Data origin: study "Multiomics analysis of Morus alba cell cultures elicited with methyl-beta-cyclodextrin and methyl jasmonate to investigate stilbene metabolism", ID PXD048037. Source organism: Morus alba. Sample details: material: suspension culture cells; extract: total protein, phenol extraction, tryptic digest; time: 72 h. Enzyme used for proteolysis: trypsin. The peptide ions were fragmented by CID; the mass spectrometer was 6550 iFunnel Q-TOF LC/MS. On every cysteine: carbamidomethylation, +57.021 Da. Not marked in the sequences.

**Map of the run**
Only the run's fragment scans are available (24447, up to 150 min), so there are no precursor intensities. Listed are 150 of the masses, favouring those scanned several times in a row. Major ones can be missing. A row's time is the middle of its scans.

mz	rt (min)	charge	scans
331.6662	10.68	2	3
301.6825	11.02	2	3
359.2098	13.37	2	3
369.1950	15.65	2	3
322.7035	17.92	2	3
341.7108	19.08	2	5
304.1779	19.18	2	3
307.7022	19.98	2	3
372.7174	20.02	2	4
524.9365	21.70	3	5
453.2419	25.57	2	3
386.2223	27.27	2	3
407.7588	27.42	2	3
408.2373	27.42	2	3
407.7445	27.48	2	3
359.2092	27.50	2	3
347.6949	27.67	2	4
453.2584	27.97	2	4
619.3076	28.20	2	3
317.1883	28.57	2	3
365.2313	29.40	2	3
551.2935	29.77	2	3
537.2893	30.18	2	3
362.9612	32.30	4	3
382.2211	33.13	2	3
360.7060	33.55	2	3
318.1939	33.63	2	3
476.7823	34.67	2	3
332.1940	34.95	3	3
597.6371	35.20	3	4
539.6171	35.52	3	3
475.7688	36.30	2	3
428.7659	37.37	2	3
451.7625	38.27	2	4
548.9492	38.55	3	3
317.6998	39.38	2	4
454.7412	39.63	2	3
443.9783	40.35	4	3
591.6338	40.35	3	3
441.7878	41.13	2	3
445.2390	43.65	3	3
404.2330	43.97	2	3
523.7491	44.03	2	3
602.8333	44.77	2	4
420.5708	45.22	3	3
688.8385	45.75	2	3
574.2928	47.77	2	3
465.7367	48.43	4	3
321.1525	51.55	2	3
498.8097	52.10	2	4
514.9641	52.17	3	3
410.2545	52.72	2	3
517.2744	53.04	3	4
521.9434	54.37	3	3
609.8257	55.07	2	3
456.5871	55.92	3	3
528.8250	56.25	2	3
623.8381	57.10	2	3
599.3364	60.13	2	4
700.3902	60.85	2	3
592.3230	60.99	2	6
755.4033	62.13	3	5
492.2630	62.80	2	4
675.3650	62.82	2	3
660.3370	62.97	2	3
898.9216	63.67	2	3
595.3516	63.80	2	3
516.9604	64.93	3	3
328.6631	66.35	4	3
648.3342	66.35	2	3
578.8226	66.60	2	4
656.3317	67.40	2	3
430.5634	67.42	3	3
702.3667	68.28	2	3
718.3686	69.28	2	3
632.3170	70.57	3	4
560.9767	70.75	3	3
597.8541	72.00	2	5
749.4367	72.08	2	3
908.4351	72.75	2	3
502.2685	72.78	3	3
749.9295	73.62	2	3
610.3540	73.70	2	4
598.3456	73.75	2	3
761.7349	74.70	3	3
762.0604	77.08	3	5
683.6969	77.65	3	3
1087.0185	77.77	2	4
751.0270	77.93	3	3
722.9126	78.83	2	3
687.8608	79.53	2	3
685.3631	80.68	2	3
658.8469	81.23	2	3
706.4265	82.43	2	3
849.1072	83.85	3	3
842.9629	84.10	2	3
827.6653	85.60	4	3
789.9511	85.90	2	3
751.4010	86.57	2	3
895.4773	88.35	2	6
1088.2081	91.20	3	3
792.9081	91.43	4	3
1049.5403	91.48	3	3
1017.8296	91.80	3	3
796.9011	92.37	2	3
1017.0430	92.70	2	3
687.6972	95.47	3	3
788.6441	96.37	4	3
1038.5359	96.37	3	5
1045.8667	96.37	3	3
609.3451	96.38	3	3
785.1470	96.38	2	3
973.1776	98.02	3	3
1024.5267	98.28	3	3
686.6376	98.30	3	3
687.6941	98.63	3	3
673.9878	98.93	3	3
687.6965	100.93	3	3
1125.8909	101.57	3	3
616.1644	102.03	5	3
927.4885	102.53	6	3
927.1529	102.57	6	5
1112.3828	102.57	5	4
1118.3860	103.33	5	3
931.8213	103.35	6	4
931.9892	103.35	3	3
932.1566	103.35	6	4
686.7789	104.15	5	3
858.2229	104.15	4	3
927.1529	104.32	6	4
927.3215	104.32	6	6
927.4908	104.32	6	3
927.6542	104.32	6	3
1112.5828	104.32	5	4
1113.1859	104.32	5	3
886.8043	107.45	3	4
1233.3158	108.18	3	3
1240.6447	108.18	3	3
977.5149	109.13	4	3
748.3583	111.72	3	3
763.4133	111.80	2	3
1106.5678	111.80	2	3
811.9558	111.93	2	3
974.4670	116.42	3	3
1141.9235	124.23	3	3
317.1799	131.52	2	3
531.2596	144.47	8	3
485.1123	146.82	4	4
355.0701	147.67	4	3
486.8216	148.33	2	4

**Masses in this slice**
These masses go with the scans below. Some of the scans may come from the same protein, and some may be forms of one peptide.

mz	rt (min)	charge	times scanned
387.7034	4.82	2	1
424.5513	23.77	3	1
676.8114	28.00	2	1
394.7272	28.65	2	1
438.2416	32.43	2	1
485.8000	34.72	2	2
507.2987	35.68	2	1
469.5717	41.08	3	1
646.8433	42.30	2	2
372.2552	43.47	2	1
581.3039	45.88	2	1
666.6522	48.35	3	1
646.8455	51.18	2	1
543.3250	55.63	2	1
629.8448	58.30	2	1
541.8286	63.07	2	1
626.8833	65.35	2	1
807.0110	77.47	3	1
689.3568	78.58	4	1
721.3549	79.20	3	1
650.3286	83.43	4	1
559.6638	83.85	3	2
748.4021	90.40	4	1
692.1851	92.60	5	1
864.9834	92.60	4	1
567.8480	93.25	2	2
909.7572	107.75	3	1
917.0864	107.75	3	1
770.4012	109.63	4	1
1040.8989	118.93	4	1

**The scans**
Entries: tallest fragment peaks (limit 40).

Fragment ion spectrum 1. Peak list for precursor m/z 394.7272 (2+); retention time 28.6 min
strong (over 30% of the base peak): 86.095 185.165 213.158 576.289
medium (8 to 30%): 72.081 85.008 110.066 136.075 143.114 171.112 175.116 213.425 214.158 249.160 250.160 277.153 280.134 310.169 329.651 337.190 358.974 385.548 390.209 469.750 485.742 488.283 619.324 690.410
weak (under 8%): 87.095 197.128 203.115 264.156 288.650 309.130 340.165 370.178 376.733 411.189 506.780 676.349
Top candidate: IVWAGSR (0.85)
From: Acyl-coenzyme A oxidase (L484_024072, W9RQ03, Morus notabilis)
Peak annotations: immonium V at 72.08 | immonium L/I at 86.10 | y1 at 175.12 | a2 at 185.17 | b2 at 213.16 | y5-NH3²⁺ at 280.13 | y5²⁺ at 288.65 | y4 at 390.21 | y5 at 576.29

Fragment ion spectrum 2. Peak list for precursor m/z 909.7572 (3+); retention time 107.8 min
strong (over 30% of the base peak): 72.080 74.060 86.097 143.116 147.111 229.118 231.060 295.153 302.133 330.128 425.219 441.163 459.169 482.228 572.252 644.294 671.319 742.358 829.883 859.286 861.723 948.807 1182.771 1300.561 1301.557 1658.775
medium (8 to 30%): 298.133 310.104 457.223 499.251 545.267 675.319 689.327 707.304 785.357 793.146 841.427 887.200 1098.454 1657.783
Top candidate: DDVELVAVNDPFITTDYMTYMFK (0.99)
From: Glyceraldehyde-3-phosphate dehydrogenase (L484_006912, W9SF99, Morus notabilis)
Peak annotations: immonium V at 72.08 | y1²⁺ at 74.06 | immonium L/I at 86.10 | y1 at 147.11 | int. VE at 229.12 | b2 at 231.06 | a3 at 302.13 | b3 at 330.13 | y3 at 425.22 | b4-H2O at 441.16 | int. DVEL at 457.22 | b4 at 459.17 | b5 at 572.25 | b6 at 671.32 | y5 at 689.33 | b7 at 742.36 | b8 at 841.43 | y8 at 1098.45 | y10 at 1300.56 | y10+i at 1301.56

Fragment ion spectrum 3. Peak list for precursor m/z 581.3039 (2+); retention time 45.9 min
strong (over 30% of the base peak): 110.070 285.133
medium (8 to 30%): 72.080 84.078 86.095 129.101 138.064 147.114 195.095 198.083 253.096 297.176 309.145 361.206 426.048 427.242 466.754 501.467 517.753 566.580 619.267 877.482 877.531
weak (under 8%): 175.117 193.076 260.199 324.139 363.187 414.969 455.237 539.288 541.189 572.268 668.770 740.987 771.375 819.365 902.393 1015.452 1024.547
Top candidate: HFGLTQSMLK (0.90)
From: Cinnamyl alcohol dehydrogenase (CAD1, A0A679C7U4, Morus alba)
Peak annotations: immonium L/I at 86.10 | immonium H at 110.07 | y1-H2O at 129.10 | y1 at 147.11 | y2 at 260.20 | b2 at 285.13 | b3-H2O at 324.14 | a4 at 427.24 | b4 at 455.24 | b7 at 771.38 | y8 at 877.48 | y9 at 1024.55

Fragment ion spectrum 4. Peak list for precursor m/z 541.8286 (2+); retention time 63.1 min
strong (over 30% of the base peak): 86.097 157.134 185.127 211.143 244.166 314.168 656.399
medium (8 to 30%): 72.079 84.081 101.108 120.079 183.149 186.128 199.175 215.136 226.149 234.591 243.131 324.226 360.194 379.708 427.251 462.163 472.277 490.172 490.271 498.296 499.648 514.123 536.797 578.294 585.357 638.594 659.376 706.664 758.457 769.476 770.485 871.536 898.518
Top candidate: LAELALIDPK (0.99)
From: Putative transcription factor PosF21 (L484_016125, W9QIN9, Morus notabilis)
Peak annotations: immonium K-NH3 at 84.08 | immonium L/I at 86.10 | immonium K at 101.11 | a2 at 157.13 | b2 at 185.13 | b2+i at 186.13 | int. EL-CO at 215.14 | int. EL at 243.13 | y2 at 244.17 | b3 at 314.17 | b4 at 427.25 | y4 at 472.28 | b5 at 498.30 | y5 at 585.36 | y6 at 656.40 | y7 at 769.48 | y8 at 898.52

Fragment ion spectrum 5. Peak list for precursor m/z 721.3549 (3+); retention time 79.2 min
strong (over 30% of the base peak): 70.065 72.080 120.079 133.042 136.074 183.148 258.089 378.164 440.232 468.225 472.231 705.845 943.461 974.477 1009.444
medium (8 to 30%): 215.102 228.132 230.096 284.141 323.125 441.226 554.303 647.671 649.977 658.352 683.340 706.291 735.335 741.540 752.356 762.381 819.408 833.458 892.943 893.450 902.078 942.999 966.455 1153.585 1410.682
Top candidate: VDYFNLPCPIPYEEIHR (0.99)
From: Mitochondrial import receptor subunit TOM40-1-like protein (L484_021734, W9RWE4, Morus notabilis)
Peak annotations: immonium P at 70.07 | immonium V at 72.08 | immonium F at 120.08 | immonium C(cam) at 133.04 | immonium Y at 136.07 | b2 at 215.10 | int. NL at 228.13 | int. PC-CO at 230.10 | int. PC at 258.09 | b3 at 378.16 | int. LPCP at 468.23 | y7²⁺ at 472.23 | y4 at 554.30 | y5 at 683.34 | y11²⁺ at 705.85 | b6-NH3 at 735.34 | b6 at 752.36 | y12²⁺ at 762.38 | y13²⁺ at 819.41 | y14²⁺ at 892.94 | y14²⁺+i at 893.45 | y7 at 943.46 | y15²⁺ at 974.48 | b8 at 1009.44 | y9 at 1153.59 | y11 at 1410.68

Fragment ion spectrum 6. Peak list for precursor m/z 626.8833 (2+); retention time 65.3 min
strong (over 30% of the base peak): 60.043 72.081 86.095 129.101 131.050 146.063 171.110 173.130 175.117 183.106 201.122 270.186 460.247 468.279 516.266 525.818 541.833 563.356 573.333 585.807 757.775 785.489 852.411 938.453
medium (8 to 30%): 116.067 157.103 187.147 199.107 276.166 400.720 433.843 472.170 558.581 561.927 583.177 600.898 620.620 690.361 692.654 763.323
Top candidate: LGPTVLVLSPTR (0.99)
From: Shaggy-related protein kinase epsilon (L484_020526, W9SBA1, Morus notabilis)
Peak annotations: immonium S at 60.04 | immonium V at 72.08 | immonium L/I at 86.10 | b2 at 171.11 | y1 at 175.12 | int. PT at 199.11 | int. TV at 201.12 | y2 at 276.17 | y4 at 460.25 | b5 at 468.28 | y10²⁺ at 541.83 | b6-H2O at 563.36 | y5 at 573.33 | y7 at 785.49

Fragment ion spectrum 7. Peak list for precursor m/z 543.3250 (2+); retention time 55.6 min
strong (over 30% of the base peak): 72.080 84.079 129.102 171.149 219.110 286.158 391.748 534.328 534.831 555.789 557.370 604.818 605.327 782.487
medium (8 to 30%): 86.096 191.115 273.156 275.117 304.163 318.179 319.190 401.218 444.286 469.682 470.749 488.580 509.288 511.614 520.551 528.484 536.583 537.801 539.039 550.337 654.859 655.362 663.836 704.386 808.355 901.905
Top candidate: [Formyl]-FKPQIVAVR (0.75) / FK[Formyl]PQIVAVR (0.10)
From: 1-deoxy-D-xylulose-5-phosphate reductoisomerase (DXR, A0A1D8KVV4, Morus alba)
Peak annotations for the leading candidate: immonium V at 72.08 | immonium K-NH3 at 84.08 | immonium L/I at 86.10 | b2-H2O at 286.16 | b2 at 304.16 | y7²⁺ at 391.75 | b3 at 401.22 | y4 at 444.29 | p-H2O²⁺ at 534.33 | p-H2O²⁺+i at 534.83 | y5 at 557.37 | y7 at 782.49

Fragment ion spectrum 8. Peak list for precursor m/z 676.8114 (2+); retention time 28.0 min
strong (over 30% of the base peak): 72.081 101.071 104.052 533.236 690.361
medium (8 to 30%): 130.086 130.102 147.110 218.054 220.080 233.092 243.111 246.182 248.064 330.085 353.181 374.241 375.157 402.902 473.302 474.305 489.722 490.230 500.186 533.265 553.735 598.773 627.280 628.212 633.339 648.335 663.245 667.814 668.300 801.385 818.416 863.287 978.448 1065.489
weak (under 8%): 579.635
Top candidate: VGMSCQGCVGAVK (0.99)
From: Copper transport protein ATOX1 (L484_018316, W9QGD7, Morus notabilis)
Peak annotations: immonium V at 72.08 | immonium Q at 101.07 | immonium M at 104.05 | y1-NH3 at 130.09 | y1 at 147.11 | y2 at 246.18 | y4 at 374.24 | y5 at 473.30 | y9²⁺ at 489.72 | y10²⁺ at 533.24 | y11²⁺ at 598.77 | y12²⁺ at 627.28 | y6 at 633.34 | p-H2O²⁺ at 667.81 | p-NH3²⁺ at 668.30 | y7 at 690.36 | y8-NH3 at 801.39 | y8 at 818.42 | b8-NH3 at 863.29 | y9 at 978.45 | y10 at 1065.49

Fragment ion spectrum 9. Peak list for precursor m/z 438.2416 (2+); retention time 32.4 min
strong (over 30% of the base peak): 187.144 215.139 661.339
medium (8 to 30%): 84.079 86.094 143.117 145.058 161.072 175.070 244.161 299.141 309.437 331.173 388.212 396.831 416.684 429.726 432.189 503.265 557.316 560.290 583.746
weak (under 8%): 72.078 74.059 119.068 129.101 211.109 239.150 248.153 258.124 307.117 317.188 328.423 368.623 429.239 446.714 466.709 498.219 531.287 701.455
Top candidate: TITGWAAR (0.95)
From: Cinnamyl alcohol dehydrogenase (CAD1, A0A679C7U4, Morus alba)
Peak annotations: a1 at 74.06 | immonium L/I at 86.09 | a2 at 187.14 | b2 at 215.14 | int. WA at 258.12 | y3 at 317.19 | y6²⁺ at 331.17 | p-H2O²⁺ at 429.24 | p-NH3²⁺ at 429.73 | y4 at 503.27 | y5 at 560.29 | y6 at 661.34

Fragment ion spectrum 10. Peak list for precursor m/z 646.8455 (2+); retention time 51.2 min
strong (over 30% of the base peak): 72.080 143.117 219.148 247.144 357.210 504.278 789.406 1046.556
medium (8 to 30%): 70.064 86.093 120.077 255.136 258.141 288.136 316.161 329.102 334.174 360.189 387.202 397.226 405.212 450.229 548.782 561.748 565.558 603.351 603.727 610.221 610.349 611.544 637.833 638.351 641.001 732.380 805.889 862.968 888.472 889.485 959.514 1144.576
Top candidate: VFSAVGEVTEVR (0.99)
From: Heterogeneous nuclear ribonucleoprotein Q (L484_008031, W9QJ30, Morus notabilis)
Peak annotations: immonium V at 72.08 | immonium F at 120.08 | a2 at 219.15 | b2 at 247.14 | b3-H2O at 316.16 | b3 at 334.17 | b4-H2O at 387.20 | b4 at 405.21 | b5 at 504.28 | y5 at 603.35 | p-H2O²⁺ at 637.83 | y6 at 732.38 | b8 at 789.41 | y8 at 888.47 | y9 at 959.51 | y10 at 1046.56

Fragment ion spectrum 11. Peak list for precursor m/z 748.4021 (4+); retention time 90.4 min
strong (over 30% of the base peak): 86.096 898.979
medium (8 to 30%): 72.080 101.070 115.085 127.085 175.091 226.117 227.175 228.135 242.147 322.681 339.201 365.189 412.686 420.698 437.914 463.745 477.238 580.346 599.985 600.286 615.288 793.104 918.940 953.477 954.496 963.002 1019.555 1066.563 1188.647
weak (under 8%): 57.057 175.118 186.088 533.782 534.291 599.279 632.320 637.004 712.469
Top candidate: AMVQANPQILQPMLQE[Methyl]LGKQNPQLMR (0.30) / AMVQANPQILQPMLQELGK[Methyl]QNPQLMR (0.10)
From: Ubiquitin receptor RAD23 (L484_008644, W9SB85, Morus notabilis), if the peptide is right
Peak annotations for the leading candidate: immonium V at 72.08 | immonium L/I at 86.10 | immonium Q at 101.07 | a2 at 175.09 | y1 at 175.12 | int. AN at 186.09 | int. PQ at 226.12 | int. IL at 227.18 | int. VQ at 228.14 | int. QI at 242.15 | y5²⁺ at 322.68 | int. PQI at 339.20 | int. PQILQ at 580.35 | b6 at 615.29 | y15²⁺ at 898.98 | b9 at 953.48 | y16-NH3²⁺ at 954.50 | y16²⁺ at 963.00 | y17²⁺ at 1019.56 | b10 at 1066.56 | y20²⁺ at 1188.65

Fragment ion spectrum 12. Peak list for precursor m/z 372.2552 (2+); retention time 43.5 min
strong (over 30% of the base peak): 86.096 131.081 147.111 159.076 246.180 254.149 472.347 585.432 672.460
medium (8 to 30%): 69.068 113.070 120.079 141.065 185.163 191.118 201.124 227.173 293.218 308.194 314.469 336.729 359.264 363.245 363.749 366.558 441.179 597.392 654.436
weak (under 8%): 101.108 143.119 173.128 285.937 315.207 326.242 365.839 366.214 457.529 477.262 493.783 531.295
Top candidate: ASILIVK (0.99)
From: Dehydrogenase/reductase SDR family member 4 (L484_013612, W9QX41, Morus notabilis)
Peak annotations: immonium L/I at 86.10 | immonium K at 101.11 | a2 at 131.08 | b2-H2O at 141.07 | y1 at 147.11 | b2 at 159.08 | int. SI-CO at 173.13 | int. SI at 201.12 | int. IL at 227.17 | y2 at 246.18 | b3-H2O at 254.15 | y5²⁺ at 293.22 | int. LIV at 326.24 | y3 at 359.26 | p-H2O²⁺ at 363.25 | y4 at 472.35 | y5 at 585.43 | b6 at 597.39 | y6 at 672.46

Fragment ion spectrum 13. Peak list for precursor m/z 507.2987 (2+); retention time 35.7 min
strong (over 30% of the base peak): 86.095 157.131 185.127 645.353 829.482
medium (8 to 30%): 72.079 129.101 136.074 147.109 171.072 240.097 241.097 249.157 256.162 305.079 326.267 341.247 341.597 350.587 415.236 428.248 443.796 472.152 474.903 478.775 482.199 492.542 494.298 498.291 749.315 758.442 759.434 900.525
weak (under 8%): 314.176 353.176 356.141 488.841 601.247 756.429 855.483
Top candidate: IAALEQQIK (0.90)
From: acetyl-CoA carboxytransferase (L484_023614, W9RPK5, Morus notabilis)
Peak annotations: immonium L/I at 86.10 | y1-H2O at 129.10 | a2 at 157.13 | b2 at 185.13 | b3 at 256.16 | y5-H2O²⁺ at 314.18 | y7²⁺ at 415.24 | b5 at 498.29 | y5 at 645.35 | y6 at 758.44 | y7 at 829.48 | y8 at 900.53

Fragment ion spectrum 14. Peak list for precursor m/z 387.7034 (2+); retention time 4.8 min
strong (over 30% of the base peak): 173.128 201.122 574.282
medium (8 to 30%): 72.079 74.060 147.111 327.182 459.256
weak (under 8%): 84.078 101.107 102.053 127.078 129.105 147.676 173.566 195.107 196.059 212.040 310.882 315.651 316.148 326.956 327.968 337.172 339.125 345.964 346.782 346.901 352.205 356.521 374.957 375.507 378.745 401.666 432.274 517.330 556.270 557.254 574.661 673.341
Top candidate: TVDGPSAK (0.98)
From: Glyceraldehyde-3-phosphate dehydrogenase (L484_006912, W9SF99, Morus notabilis)
Peak annotations: immonium V at 72.08 | a1 at 74.06 | immonium K at 101.11 | y1 at 147.11 | a2 at 173.13 | b2 at 201.12 | b3 at 316.15 | y5 at 459.26 | y6-H2O at 556.27 | b6 at 557.25 | y6 at 574.28 | y7 at 673.34

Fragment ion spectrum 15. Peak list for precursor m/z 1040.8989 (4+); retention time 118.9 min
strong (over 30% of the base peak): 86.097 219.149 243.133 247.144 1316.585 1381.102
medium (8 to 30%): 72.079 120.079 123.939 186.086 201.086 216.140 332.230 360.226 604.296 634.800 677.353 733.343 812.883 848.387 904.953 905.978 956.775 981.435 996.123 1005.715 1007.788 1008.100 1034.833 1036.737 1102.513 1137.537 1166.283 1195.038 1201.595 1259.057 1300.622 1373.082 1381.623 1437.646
Top candidate: not identified

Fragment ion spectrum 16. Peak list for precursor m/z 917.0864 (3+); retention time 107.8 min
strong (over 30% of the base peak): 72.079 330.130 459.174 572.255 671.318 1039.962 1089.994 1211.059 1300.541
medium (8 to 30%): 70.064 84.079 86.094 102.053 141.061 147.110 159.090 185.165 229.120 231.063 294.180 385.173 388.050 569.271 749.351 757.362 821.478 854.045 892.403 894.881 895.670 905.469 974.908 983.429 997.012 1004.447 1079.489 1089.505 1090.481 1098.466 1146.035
Relative to scan 2, this peptide measures about 21.99 Da heavier. Shared peaks include that scan's b2, b3, b4, b5, b6, y1, y8 and y10.
Top candidate: DDVELVAVNDPFITTDYMTYMFK with a sodium ion in place of a proton (+21.982 Da); the site is not settled (0.90)
From: Glyceraldehyde-3-phosphate dehydrogenase (L484_006912, W9SF99, Morus notabilis)
Peak annotations: immonium P at 70.06 | immonium V at 72.08 | immonium K-NH3 at 84.08 | immonium L/I at 86.09 | y1 at 147.11 | b2 at 231.06 | y2 at 294.18 | b3 at 330.13 | b4 at 459.17 | b5 at 572.26 | b6 at 671.32 | y7 at 983.43 | y16²⁺ at 1004.45 | y17²⁺ at 1039.96 | y18²⁺ at 1089.51 | y8 at 1098.47 | y19²⁺ at 1146.04 | y10 at 1300.54

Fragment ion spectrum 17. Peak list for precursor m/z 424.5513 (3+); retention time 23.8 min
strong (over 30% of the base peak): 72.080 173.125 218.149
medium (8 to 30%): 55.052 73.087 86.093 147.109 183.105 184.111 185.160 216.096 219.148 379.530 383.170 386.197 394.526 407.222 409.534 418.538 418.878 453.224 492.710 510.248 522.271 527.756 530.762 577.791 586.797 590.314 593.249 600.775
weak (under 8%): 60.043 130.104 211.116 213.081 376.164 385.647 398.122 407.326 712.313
Top candidate: not identified

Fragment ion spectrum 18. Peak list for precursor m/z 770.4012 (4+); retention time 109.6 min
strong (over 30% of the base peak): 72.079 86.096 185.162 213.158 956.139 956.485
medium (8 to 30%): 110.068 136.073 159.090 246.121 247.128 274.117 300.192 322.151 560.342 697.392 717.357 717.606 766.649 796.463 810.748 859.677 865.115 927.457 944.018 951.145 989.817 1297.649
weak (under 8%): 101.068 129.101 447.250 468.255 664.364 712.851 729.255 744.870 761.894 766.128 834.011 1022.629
Top candidate: LVSWYDNEWGYSSRVVDLIVHIAKTQ (0.90)
From: Glyceraldehyde-3-phosphate dehydrogenase (L484_006912, W9SF99, Morus notabilis)
Peak annotations: immonium V at 72.08 | immonium L/I at 86.10 | immonium H at 110.07 | immonium Y at 136.07 | immonium W at 159.09 | a2 at 185.16 | b2 at 213.16 | int. SW-CO at 246.12 | int. SW at 274.12 | b3 at 300.19 | y4 at 447.25 | b4-H2O at 468.26 | y5 at 560.34 | y6 at 697.39 | y24⁴⁺ at 717.36 | y24⁴⁺+i at 717.61 | p-NH3⁴⁺ at 766.13 | y7 at 796.46 | y21³⁺ at 810.75 | y22³⁺ at 865.12 | y24³⁺ at 956.14 | y9 at 1022.63

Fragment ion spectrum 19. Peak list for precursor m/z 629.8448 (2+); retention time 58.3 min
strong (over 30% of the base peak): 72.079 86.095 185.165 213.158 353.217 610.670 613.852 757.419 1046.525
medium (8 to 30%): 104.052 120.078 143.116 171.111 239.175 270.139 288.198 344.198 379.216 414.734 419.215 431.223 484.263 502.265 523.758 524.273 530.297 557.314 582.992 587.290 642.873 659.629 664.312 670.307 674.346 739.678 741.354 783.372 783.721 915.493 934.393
Top candidate: VLMSAPLSGDLR (0.90)
From: 60S ribosomal protein L26-1 (L484_009396, W9RUQ0, Morus notabilis)
Peak annotations: immonium V at 72.08 | immonium L/I at 86.10 | immonium M at 104.05 | a2 at 185.17 | b2 at 213.16 | y2 at 288.20 | b3 at 344.20 | y7²⁺ at 379.22 | y8²⁺ at 414.73 | b5-H2O at 484.26 | b5 at 502.27 | y7 at 757.42 | y9 at 915.49 | y10 at 1046.53

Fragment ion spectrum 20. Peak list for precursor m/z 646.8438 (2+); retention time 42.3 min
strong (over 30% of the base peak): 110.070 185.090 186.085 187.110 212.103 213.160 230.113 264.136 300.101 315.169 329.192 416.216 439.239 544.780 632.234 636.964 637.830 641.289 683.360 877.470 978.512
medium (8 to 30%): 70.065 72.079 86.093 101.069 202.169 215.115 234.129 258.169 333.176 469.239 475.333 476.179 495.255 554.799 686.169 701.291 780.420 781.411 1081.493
Top candidate: SVQTPPPAWPGR (0.99)
From: 1-deoxy-D-xylulose-5-phosphate reductoisomerase (DXR, A0A1D8KVV4, Morus alba)
Peak annotations: immonium P at 70.07 | immonium V at 72.08 | b2 at 187.11 | int. QT-H2O at 212.10 | y2-NH3 at 215.12 | int. QT at 230.11 | b3 at 315.17 | y3 at 329.19 | b4 at 416.22 | y8²⁺ at 439.24 | b5-H2O at 495.26 | y10-H2O²⁺ at 544.78 | p-H2O²⁺ at 637.83 | y6 at 683.36 | y7 at 780.42 | y8 at 877.47 | y9 at 978.51

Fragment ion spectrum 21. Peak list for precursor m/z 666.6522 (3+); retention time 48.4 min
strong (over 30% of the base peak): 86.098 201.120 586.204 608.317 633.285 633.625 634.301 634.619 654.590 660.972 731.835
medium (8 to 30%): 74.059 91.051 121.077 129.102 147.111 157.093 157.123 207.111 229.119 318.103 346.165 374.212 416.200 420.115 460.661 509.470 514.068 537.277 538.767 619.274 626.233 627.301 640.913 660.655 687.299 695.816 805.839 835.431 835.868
Top candidate: TPDNEKYPSMNLAYAAGR (0.60)
From: 1-deoxy-D-xylulose-5-phosphate reductoisomerase (DXR, A0A1D8KVV4, Morus alba), if the peptide is right
Peak annotations: a1 at 74.06 | immonium L/I at 86.10 | y4 at 374.21 | y5 at 537.28 | y6 at 608.32 | p-H2O³⁺ at 660.66 | p-NH3³⁺ at 660.97 | b12-NH3²⁺ at 687.30 | b12²⁺ at 695.82 | y8 at 835.43

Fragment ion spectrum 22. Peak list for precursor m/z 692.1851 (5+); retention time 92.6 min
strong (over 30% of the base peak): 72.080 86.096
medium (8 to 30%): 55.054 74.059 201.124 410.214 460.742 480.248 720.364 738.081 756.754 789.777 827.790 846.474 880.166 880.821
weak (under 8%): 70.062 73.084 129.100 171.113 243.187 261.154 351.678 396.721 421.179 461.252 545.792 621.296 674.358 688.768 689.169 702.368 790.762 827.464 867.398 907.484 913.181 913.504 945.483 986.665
Top candidate: HPDAVTVVTGIVGCAGLKPTVAAIEAGKDIALANK (0.90)
From: 1-deoxy-D-xylulose-5-phosphate reductoisomerase (DXR, A0A1D8KVV4, Morus alba)
Peak annotations: immonium P at 70.06 | immonium V at 72.08 | immonium V+i at 73.08 | y1²⁺ at 74.06 | immonium L/I at 86.10 | y1-H2O at 129.10 | int. AV at 171.11 | int. VT at 201.12 | y2 at 261.15 | b7-H2O²⁺ at 351.68 | b8²⁺ at 410.21 | b4 at 421.18 | b9²⁺ at 460.74 | b10-H2O²⁺ at 480.25 | b11²⁺ at 545.79 | b6 at 621.30 | p-NH3⁵⁺ at 688.77 | b7-H2O at 702.37 | b7 at 720.36 | y23³⁺ at 756.75 | y24³⁺ at 789.78 | y25³⁺ at 827.46 | y26³⁺ at 846.47 | y27³⁺ at 880.17 | y28³⁺ at 913.18

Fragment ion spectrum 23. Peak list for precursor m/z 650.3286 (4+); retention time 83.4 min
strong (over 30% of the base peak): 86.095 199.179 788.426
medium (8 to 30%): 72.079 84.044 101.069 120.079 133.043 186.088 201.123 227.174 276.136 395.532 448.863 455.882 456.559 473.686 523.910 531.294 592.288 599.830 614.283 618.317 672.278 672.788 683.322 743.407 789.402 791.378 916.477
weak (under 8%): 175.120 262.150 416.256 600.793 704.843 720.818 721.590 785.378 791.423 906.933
Top candidate: ILPADSEHSAIFQCIQGLSDGALR (0.90)
From: 1-deoxy-D-xylulose-5-phosphate reductoisomerase (DXR, A0A1D8KVV4, Morus alba)
Peak annotations: immonium E-H2O at 84.04 | immonium L/I at 86.10 | immonium Q at 101.07 | immonium F at 120.08 | immonium C(cam) at 133.04 | y1 at 175.12 | int. QG at 186.09 | a2 at 199.18 | int. LS at 201.12 | b2 at 227.17 | y4 at 416.26 | y5 at 531.29 | y6 at 618.32 | b14²⁺ at 785.38 | y8 at 788.43 | y14²⁺ at 789.40 | y22³⁺ at 791.38 | y9 at 916.48

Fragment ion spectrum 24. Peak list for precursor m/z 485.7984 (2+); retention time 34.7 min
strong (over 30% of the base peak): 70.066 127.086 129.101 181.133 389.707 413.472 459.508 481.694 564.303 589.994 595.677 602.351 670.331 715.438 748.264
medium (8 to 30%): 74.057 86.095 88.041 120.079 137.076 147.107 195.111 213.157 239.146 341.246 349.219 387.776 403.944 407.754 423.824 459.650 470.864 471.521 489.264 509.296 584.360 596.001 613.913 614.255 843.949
Top candidate: GVVLDNLLK (0.65)
From: Glutamate receptor (L484_008861, W9RG09, Morus notabilis), if the peptide is right
Peak annotations: immonium L/I at 86.10 | immonium D at 88.04 | a2 at 129.10 | y6-H2O²⁺ at 349.22 | y7²⁺ at 407.75 | y5 at 602.35 | y6 at 715.44

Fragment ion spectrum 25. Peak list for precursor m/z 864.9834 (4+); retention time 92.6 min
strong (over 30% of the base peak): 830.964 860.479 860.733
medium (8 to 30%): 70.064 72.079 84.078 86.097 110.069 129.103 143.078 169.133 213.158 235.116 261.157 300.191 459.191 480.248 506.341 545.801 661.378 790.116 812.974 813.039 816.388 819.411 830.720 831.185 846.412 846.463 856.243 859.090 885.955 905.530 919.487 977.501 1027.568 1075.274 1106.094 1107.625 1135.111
The same neutral mass as scan 22, at another charge and at about the same time. Recurring here: that scan's b11²⁺, y2 and y26³⁺.
Top candidate: HPDAVTVVTGIVGCAGLKPTVAAIEAGKDIALANK (0.60)
From: 1-deoxy-D-xylulose-5-phosphate reductoisomerase (DXR, A0A1D8KVV4, Morus alba), if the peptide is right
Peak annotations: immonium P at 70.06 | immonium V at 72.08 | immonium L/I at 86.10 | immonium H at 110.07 | y1-H2O at 129.10 | int. IV at 213.16 | b2 at 235.12 | y2 at 261.16 | int. VTV at 300.19 | b10-H2O²⁺ at 480.25 | b11²⁺ at 545.80 | y26³⁺ at 846.46 | p-H2O⁴⁺ at 860.48 | p-NH3⁴⁺ at 860.73 | y18²⁺ at 905.53 | b10 at 977.50 | y22²⁺ at 1106.09

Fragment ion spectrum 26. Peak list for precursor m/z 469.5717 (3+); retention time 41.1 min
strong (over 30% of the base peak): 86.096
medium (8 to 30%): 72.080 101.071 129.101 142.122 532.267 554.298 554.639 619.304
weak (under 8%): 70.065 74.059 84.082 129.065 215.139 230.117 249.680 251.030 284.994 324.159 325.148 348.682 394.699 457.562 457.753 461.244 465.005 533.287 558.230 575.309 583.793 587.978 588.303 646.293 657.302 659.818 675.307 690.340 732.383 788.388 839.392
Top candidate: AGGTMTGVLSAANEK (0.90)
From: 1-deoxy-D-xylulose-5-phosphate reductoisomerase (DXR, A0A1D8KVV4, Morus alba)
Peak annotations: immonium V at 72.08 | y1²⁺ at 74.06 | immonium L/I at 86.10 | a2 at 101.07 | b2 at 129.07 | y1-H2O at 129.10 | y5 at 532.27 | b7-H2O at 558.23 | y6 at 619.30 | b8-H2O at 657.30 | y14-NH3²⁺ at 659.82 | b8 at 675.31 | y7 at 732.38 | b9 at 788.39

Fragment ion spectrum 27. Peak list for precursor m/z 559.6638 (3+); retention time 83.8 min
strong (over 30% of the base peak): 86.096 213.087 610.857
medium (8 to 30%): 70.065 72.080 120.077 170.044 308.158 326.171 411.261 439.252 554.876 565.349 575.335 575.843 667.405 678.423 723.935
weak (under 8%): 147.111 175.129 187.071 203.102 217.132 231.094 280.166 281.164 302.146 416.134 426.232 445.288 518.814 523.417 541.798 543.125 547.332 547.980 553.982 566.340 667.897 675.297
Top candidate: ETLIAGGPFILPLAHK (0.90)
From: 1-deoxy-D-xylulose-5-phosphate reductoisomerase (DXR, A0A1D8KVV4, Morus alba)
Peak annotations: immonium P at 70.07 | immonium L/I at 86.10 | immonium F at 120.08 | y1 at 147.11 | a2 at 203.10 | b2-H2O at 213.09 | b2 at 231.09 | int. GPF at 302.15 | b3-H2O at 326.17 | b4-H2O at 439.25 | p-NH3³⁺ at 553.98 | y5 at 565.35 | y11²⁺ at 575.34 | y12²⁺ at 610.86 | y13²⁺ at 667.41 | y6 at 678.42 | y14²⁺ at 723.94

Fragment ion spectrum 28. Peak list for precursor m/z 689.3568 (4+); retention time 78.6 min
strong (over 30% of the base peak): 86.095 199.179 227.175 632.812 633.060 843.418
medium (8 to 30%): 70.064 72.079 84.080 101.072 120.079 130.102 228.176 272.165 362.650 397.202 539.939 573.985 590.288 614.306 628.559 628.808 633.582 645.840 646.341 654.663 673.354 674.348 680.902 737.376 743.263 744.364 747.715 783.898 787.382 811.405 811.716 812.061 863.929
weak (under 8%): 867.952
Top candidate: ILPADSEHSAIFQCIQGLSDGALRR (0.60)
From: 1-deoxy-D-xylulose-5-phosphate reductoisomerase (DXR, A0A1D8KVV4, Morus alba), if the peptide is right
Peak annotations: immonium P at 70.06 | immonium L/I at 86.10 | immonium Q at 101.07 | immonium F at 120.08 | a2 at 199.18 | b2 at 227.18 | b2+i at 228.18 | y23⁴⁺ at 632.81 | y23⁴⁺+i at 633.06 | y12²⁺ at 673.35 | y13²⁺ at 737.38 | y21³⁺ at 787.38 | y23³⁺ at 843.42

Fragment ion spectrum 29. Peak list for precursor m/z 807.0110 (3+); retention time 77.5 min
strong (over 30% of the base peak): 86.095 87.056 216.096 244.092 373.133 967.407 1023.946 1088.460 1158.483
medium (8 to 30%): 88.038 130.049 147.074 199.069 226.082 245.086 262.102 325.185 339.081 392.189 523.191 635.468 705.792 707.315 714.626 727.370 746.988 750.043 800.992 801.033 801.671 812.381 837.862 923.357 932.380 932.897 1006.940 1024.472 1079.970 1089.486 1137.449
Top candidate: NEELAANYLLDHMHEFDDDQ (0.90)
From: Ubiquitin receptor RAD23 (L484_008644, W9SB85, Morus notabilis)
Peak annotations: immonium L/I at 86.10 | a1 at 87.06 | immonium D at 88.04 | y1-NH3 at 130.05 | y1 at 147.07 | a2 at 216.10 | b2-H2O at 226.08 | b2 at 244.09 | y2 at 262.10 | b3 at 373.13 | p-H2O³⁺ at 800.99 | y15-NH3²⁺ at 923.36 | y16²⁺ at 967.41 | y17²⁺ at 1023.95 | y18²⁺ at 1088.46

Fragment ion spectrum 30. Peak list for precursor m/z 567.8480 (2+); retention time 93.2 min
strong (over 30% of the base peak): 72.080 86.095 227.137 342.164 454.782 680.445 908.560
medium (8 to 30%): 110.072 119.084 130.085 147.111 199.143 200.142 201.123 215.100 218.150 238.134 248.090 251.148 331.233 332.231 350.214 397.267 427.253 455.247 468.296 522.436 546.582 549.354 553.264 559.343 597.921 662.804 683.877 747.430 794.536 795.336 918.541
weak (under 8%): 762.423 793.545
Top candidate: [Formyl]-VVDLIVHIAK (0.85)
From: Glyceraldehyde-3-phosphate dehydrogenase (L484_006912, W9SF99, Morus notabilis)
Peak annotations: immonium V at 72.08 | immonium L/I at 86.10 | immonium H at 110.07 | y1-NH3 at 130.09 | y1 at 147.11 | a2 at 199.14 | y2-NH3 at 201.12 | y2 at 218.15 | b2 at 227.14 | int. HI at 251.15 | y3 at 331.23 | b3 at 342.16 | y7²⁺ at 397.27 | a4 at 427.25 | y8²⁺ at 454.78 | b4 at 455.25 | y4 at 468.30 | p-NH3²⁺ at 559.34 | y6 at 680.45 | y7 at 793.55 | y8 at 908.56

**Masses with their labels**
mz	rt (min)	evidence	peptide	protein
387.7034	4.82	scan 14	TVDGPSAK	Glyceraldehyde-3-phosphate dehydrogenase (W9SF99)
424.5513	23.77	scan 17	unknown	-
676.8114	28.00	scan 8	VGMSCQGCVGAVK	Copper transport protein ATOX1 (W9QGD7)
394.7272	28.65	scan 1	IVWAGSR	Acyl-coenzyme A oxidase (W9RQ03)
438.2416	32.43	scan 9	TITGWAAR	CAD1
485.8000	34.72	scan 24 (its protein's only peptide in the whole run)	GVVLDNLLK (uncertain)	Glutamate receptor (W9RG09), if the peptide is right (rests on one peptide)
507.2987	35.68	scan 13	IAALEQQIK	acetyl-CoA carboxytransferase (W9RPK5)
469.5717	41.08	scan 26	AGGTMTGVLSAANEK	DXR
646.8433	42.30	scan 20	SVQTPPPAWPGR	DXR
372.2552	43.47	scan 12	ASILIVK	Dehydrogenase/reductase SDR family member 4 (W9QX41)
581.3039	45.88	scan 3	HFGLTQSMLK	CAD1
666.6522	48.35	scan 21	TPDNEKYPSMNLAYAAGR (uncertain)	DXR, if the peptide is right
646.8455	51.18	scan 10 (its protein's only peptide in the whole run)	VFSAVGEVTEVR	Heterogeneous nuclear ribonucleoprotein Q (W9QJ30) (rests on one peptide)
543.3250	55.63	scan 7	[Formyl]-FKPQIVAVR (site uncertain)	DXR
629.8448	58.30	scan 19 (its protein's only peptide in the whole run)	VLMSAPLSGDLR	60S ribosomal protein L26-1 (W9RUQ0) (rests on one peptide)
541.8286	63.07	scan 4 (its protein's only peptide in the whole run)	LAELALIDPK	Putative transcription factor PosF21 (W9QIN9) (rests on one peptide)
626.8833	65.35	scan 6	LGPTVLVLSPTR	Shaggy-related protein kinase epsilon (W9SBA1)
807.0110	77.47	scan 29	NEELAANYLLDHMHEFDDDQ	Ubiquitin receptor RAD23 (W9SB85)
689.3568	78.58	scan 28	ILPADSEHSAIFQCIQGLSDGALRR (uncertain)	DXR, if the peptide is right
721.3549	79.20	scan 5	VDYFNLPCPIPYEEIHR	Mitochondrial import receptor subunit TOM40-1-like protein (W9RWE4)
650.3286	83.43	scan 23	ILPADSEHSAIFQCIQGLSDGALR	DXR
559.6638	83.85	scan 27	ETLIAGGPFILPLAHK	DXR
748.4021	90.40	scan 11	AMVQANPQILQPMLQE[Methyl]LGKQNPQLMR (only a guess)	Ubiquitin receptor RAD23 (W9SB85), if the peptide is right
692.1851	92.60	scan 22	HPDAVTVVTGIVGCAGLKPTVAAIEAGKDIALANK	DXR
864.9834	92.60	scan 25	HPDAVTVVTGIVGCAGLKPTVAAIEAGKDIALANK (uncertain)	DXR, if the peptide is right
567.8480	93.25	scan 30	[Formyl]-VVDLIVHIAK	Glyceraldehyde-3-phosphate dehydrogenase (W9SF99)
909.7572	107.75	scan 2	DDVELVAVNDPFITTDYMTYMFK	Glyceraldehyde-3-phosphate dehydrogenase (W9SF99)
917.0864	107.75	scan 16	DDVELVAVNDPFITTDYMTYMFK plus a sodium ion in place of a proton (+21.982 Da), site not determined	Glyceraldehyde-3-phosphate dehydrogenase (W9SF99)
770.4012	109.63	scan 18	LVSWYDNEWGYSSRVVDLIVHIAKTQ	Glyceraldehyde-3-phosphate dehydrogenase (W9SF99)
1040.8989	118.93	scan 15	unknown	-

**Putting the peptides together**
- Scans 2, 14, 16, 18 and 30: 4 peptides of Glyceraldehyde-3-phosphate dehydrogenase (L484_006912, W9SF99, Morus notabilis). These scans cover residues 38-60, 201-208 and 324-349 of its 349 residues.
- Scans 3 and 9: 2 peptides of Cinnamyl alcohol dehydrogenase (CAD1, A0A679C7U4, Morus alba). These scans cover residues 9-16 and 174-183 of its 357 residues.
- Scans 7, 20, 22, 23, 26 and 27: 6 peptides of 1-deoxy-D-xylulose-5-phosphate reductoisomerase (DXR, A0A1D8KVV4, Morus alba). These scans cover residues 50-61, 122-130, 164-214, 219-242 and 393-407 of its 471 residues. Scans 21, 25 and 28 may belong here too.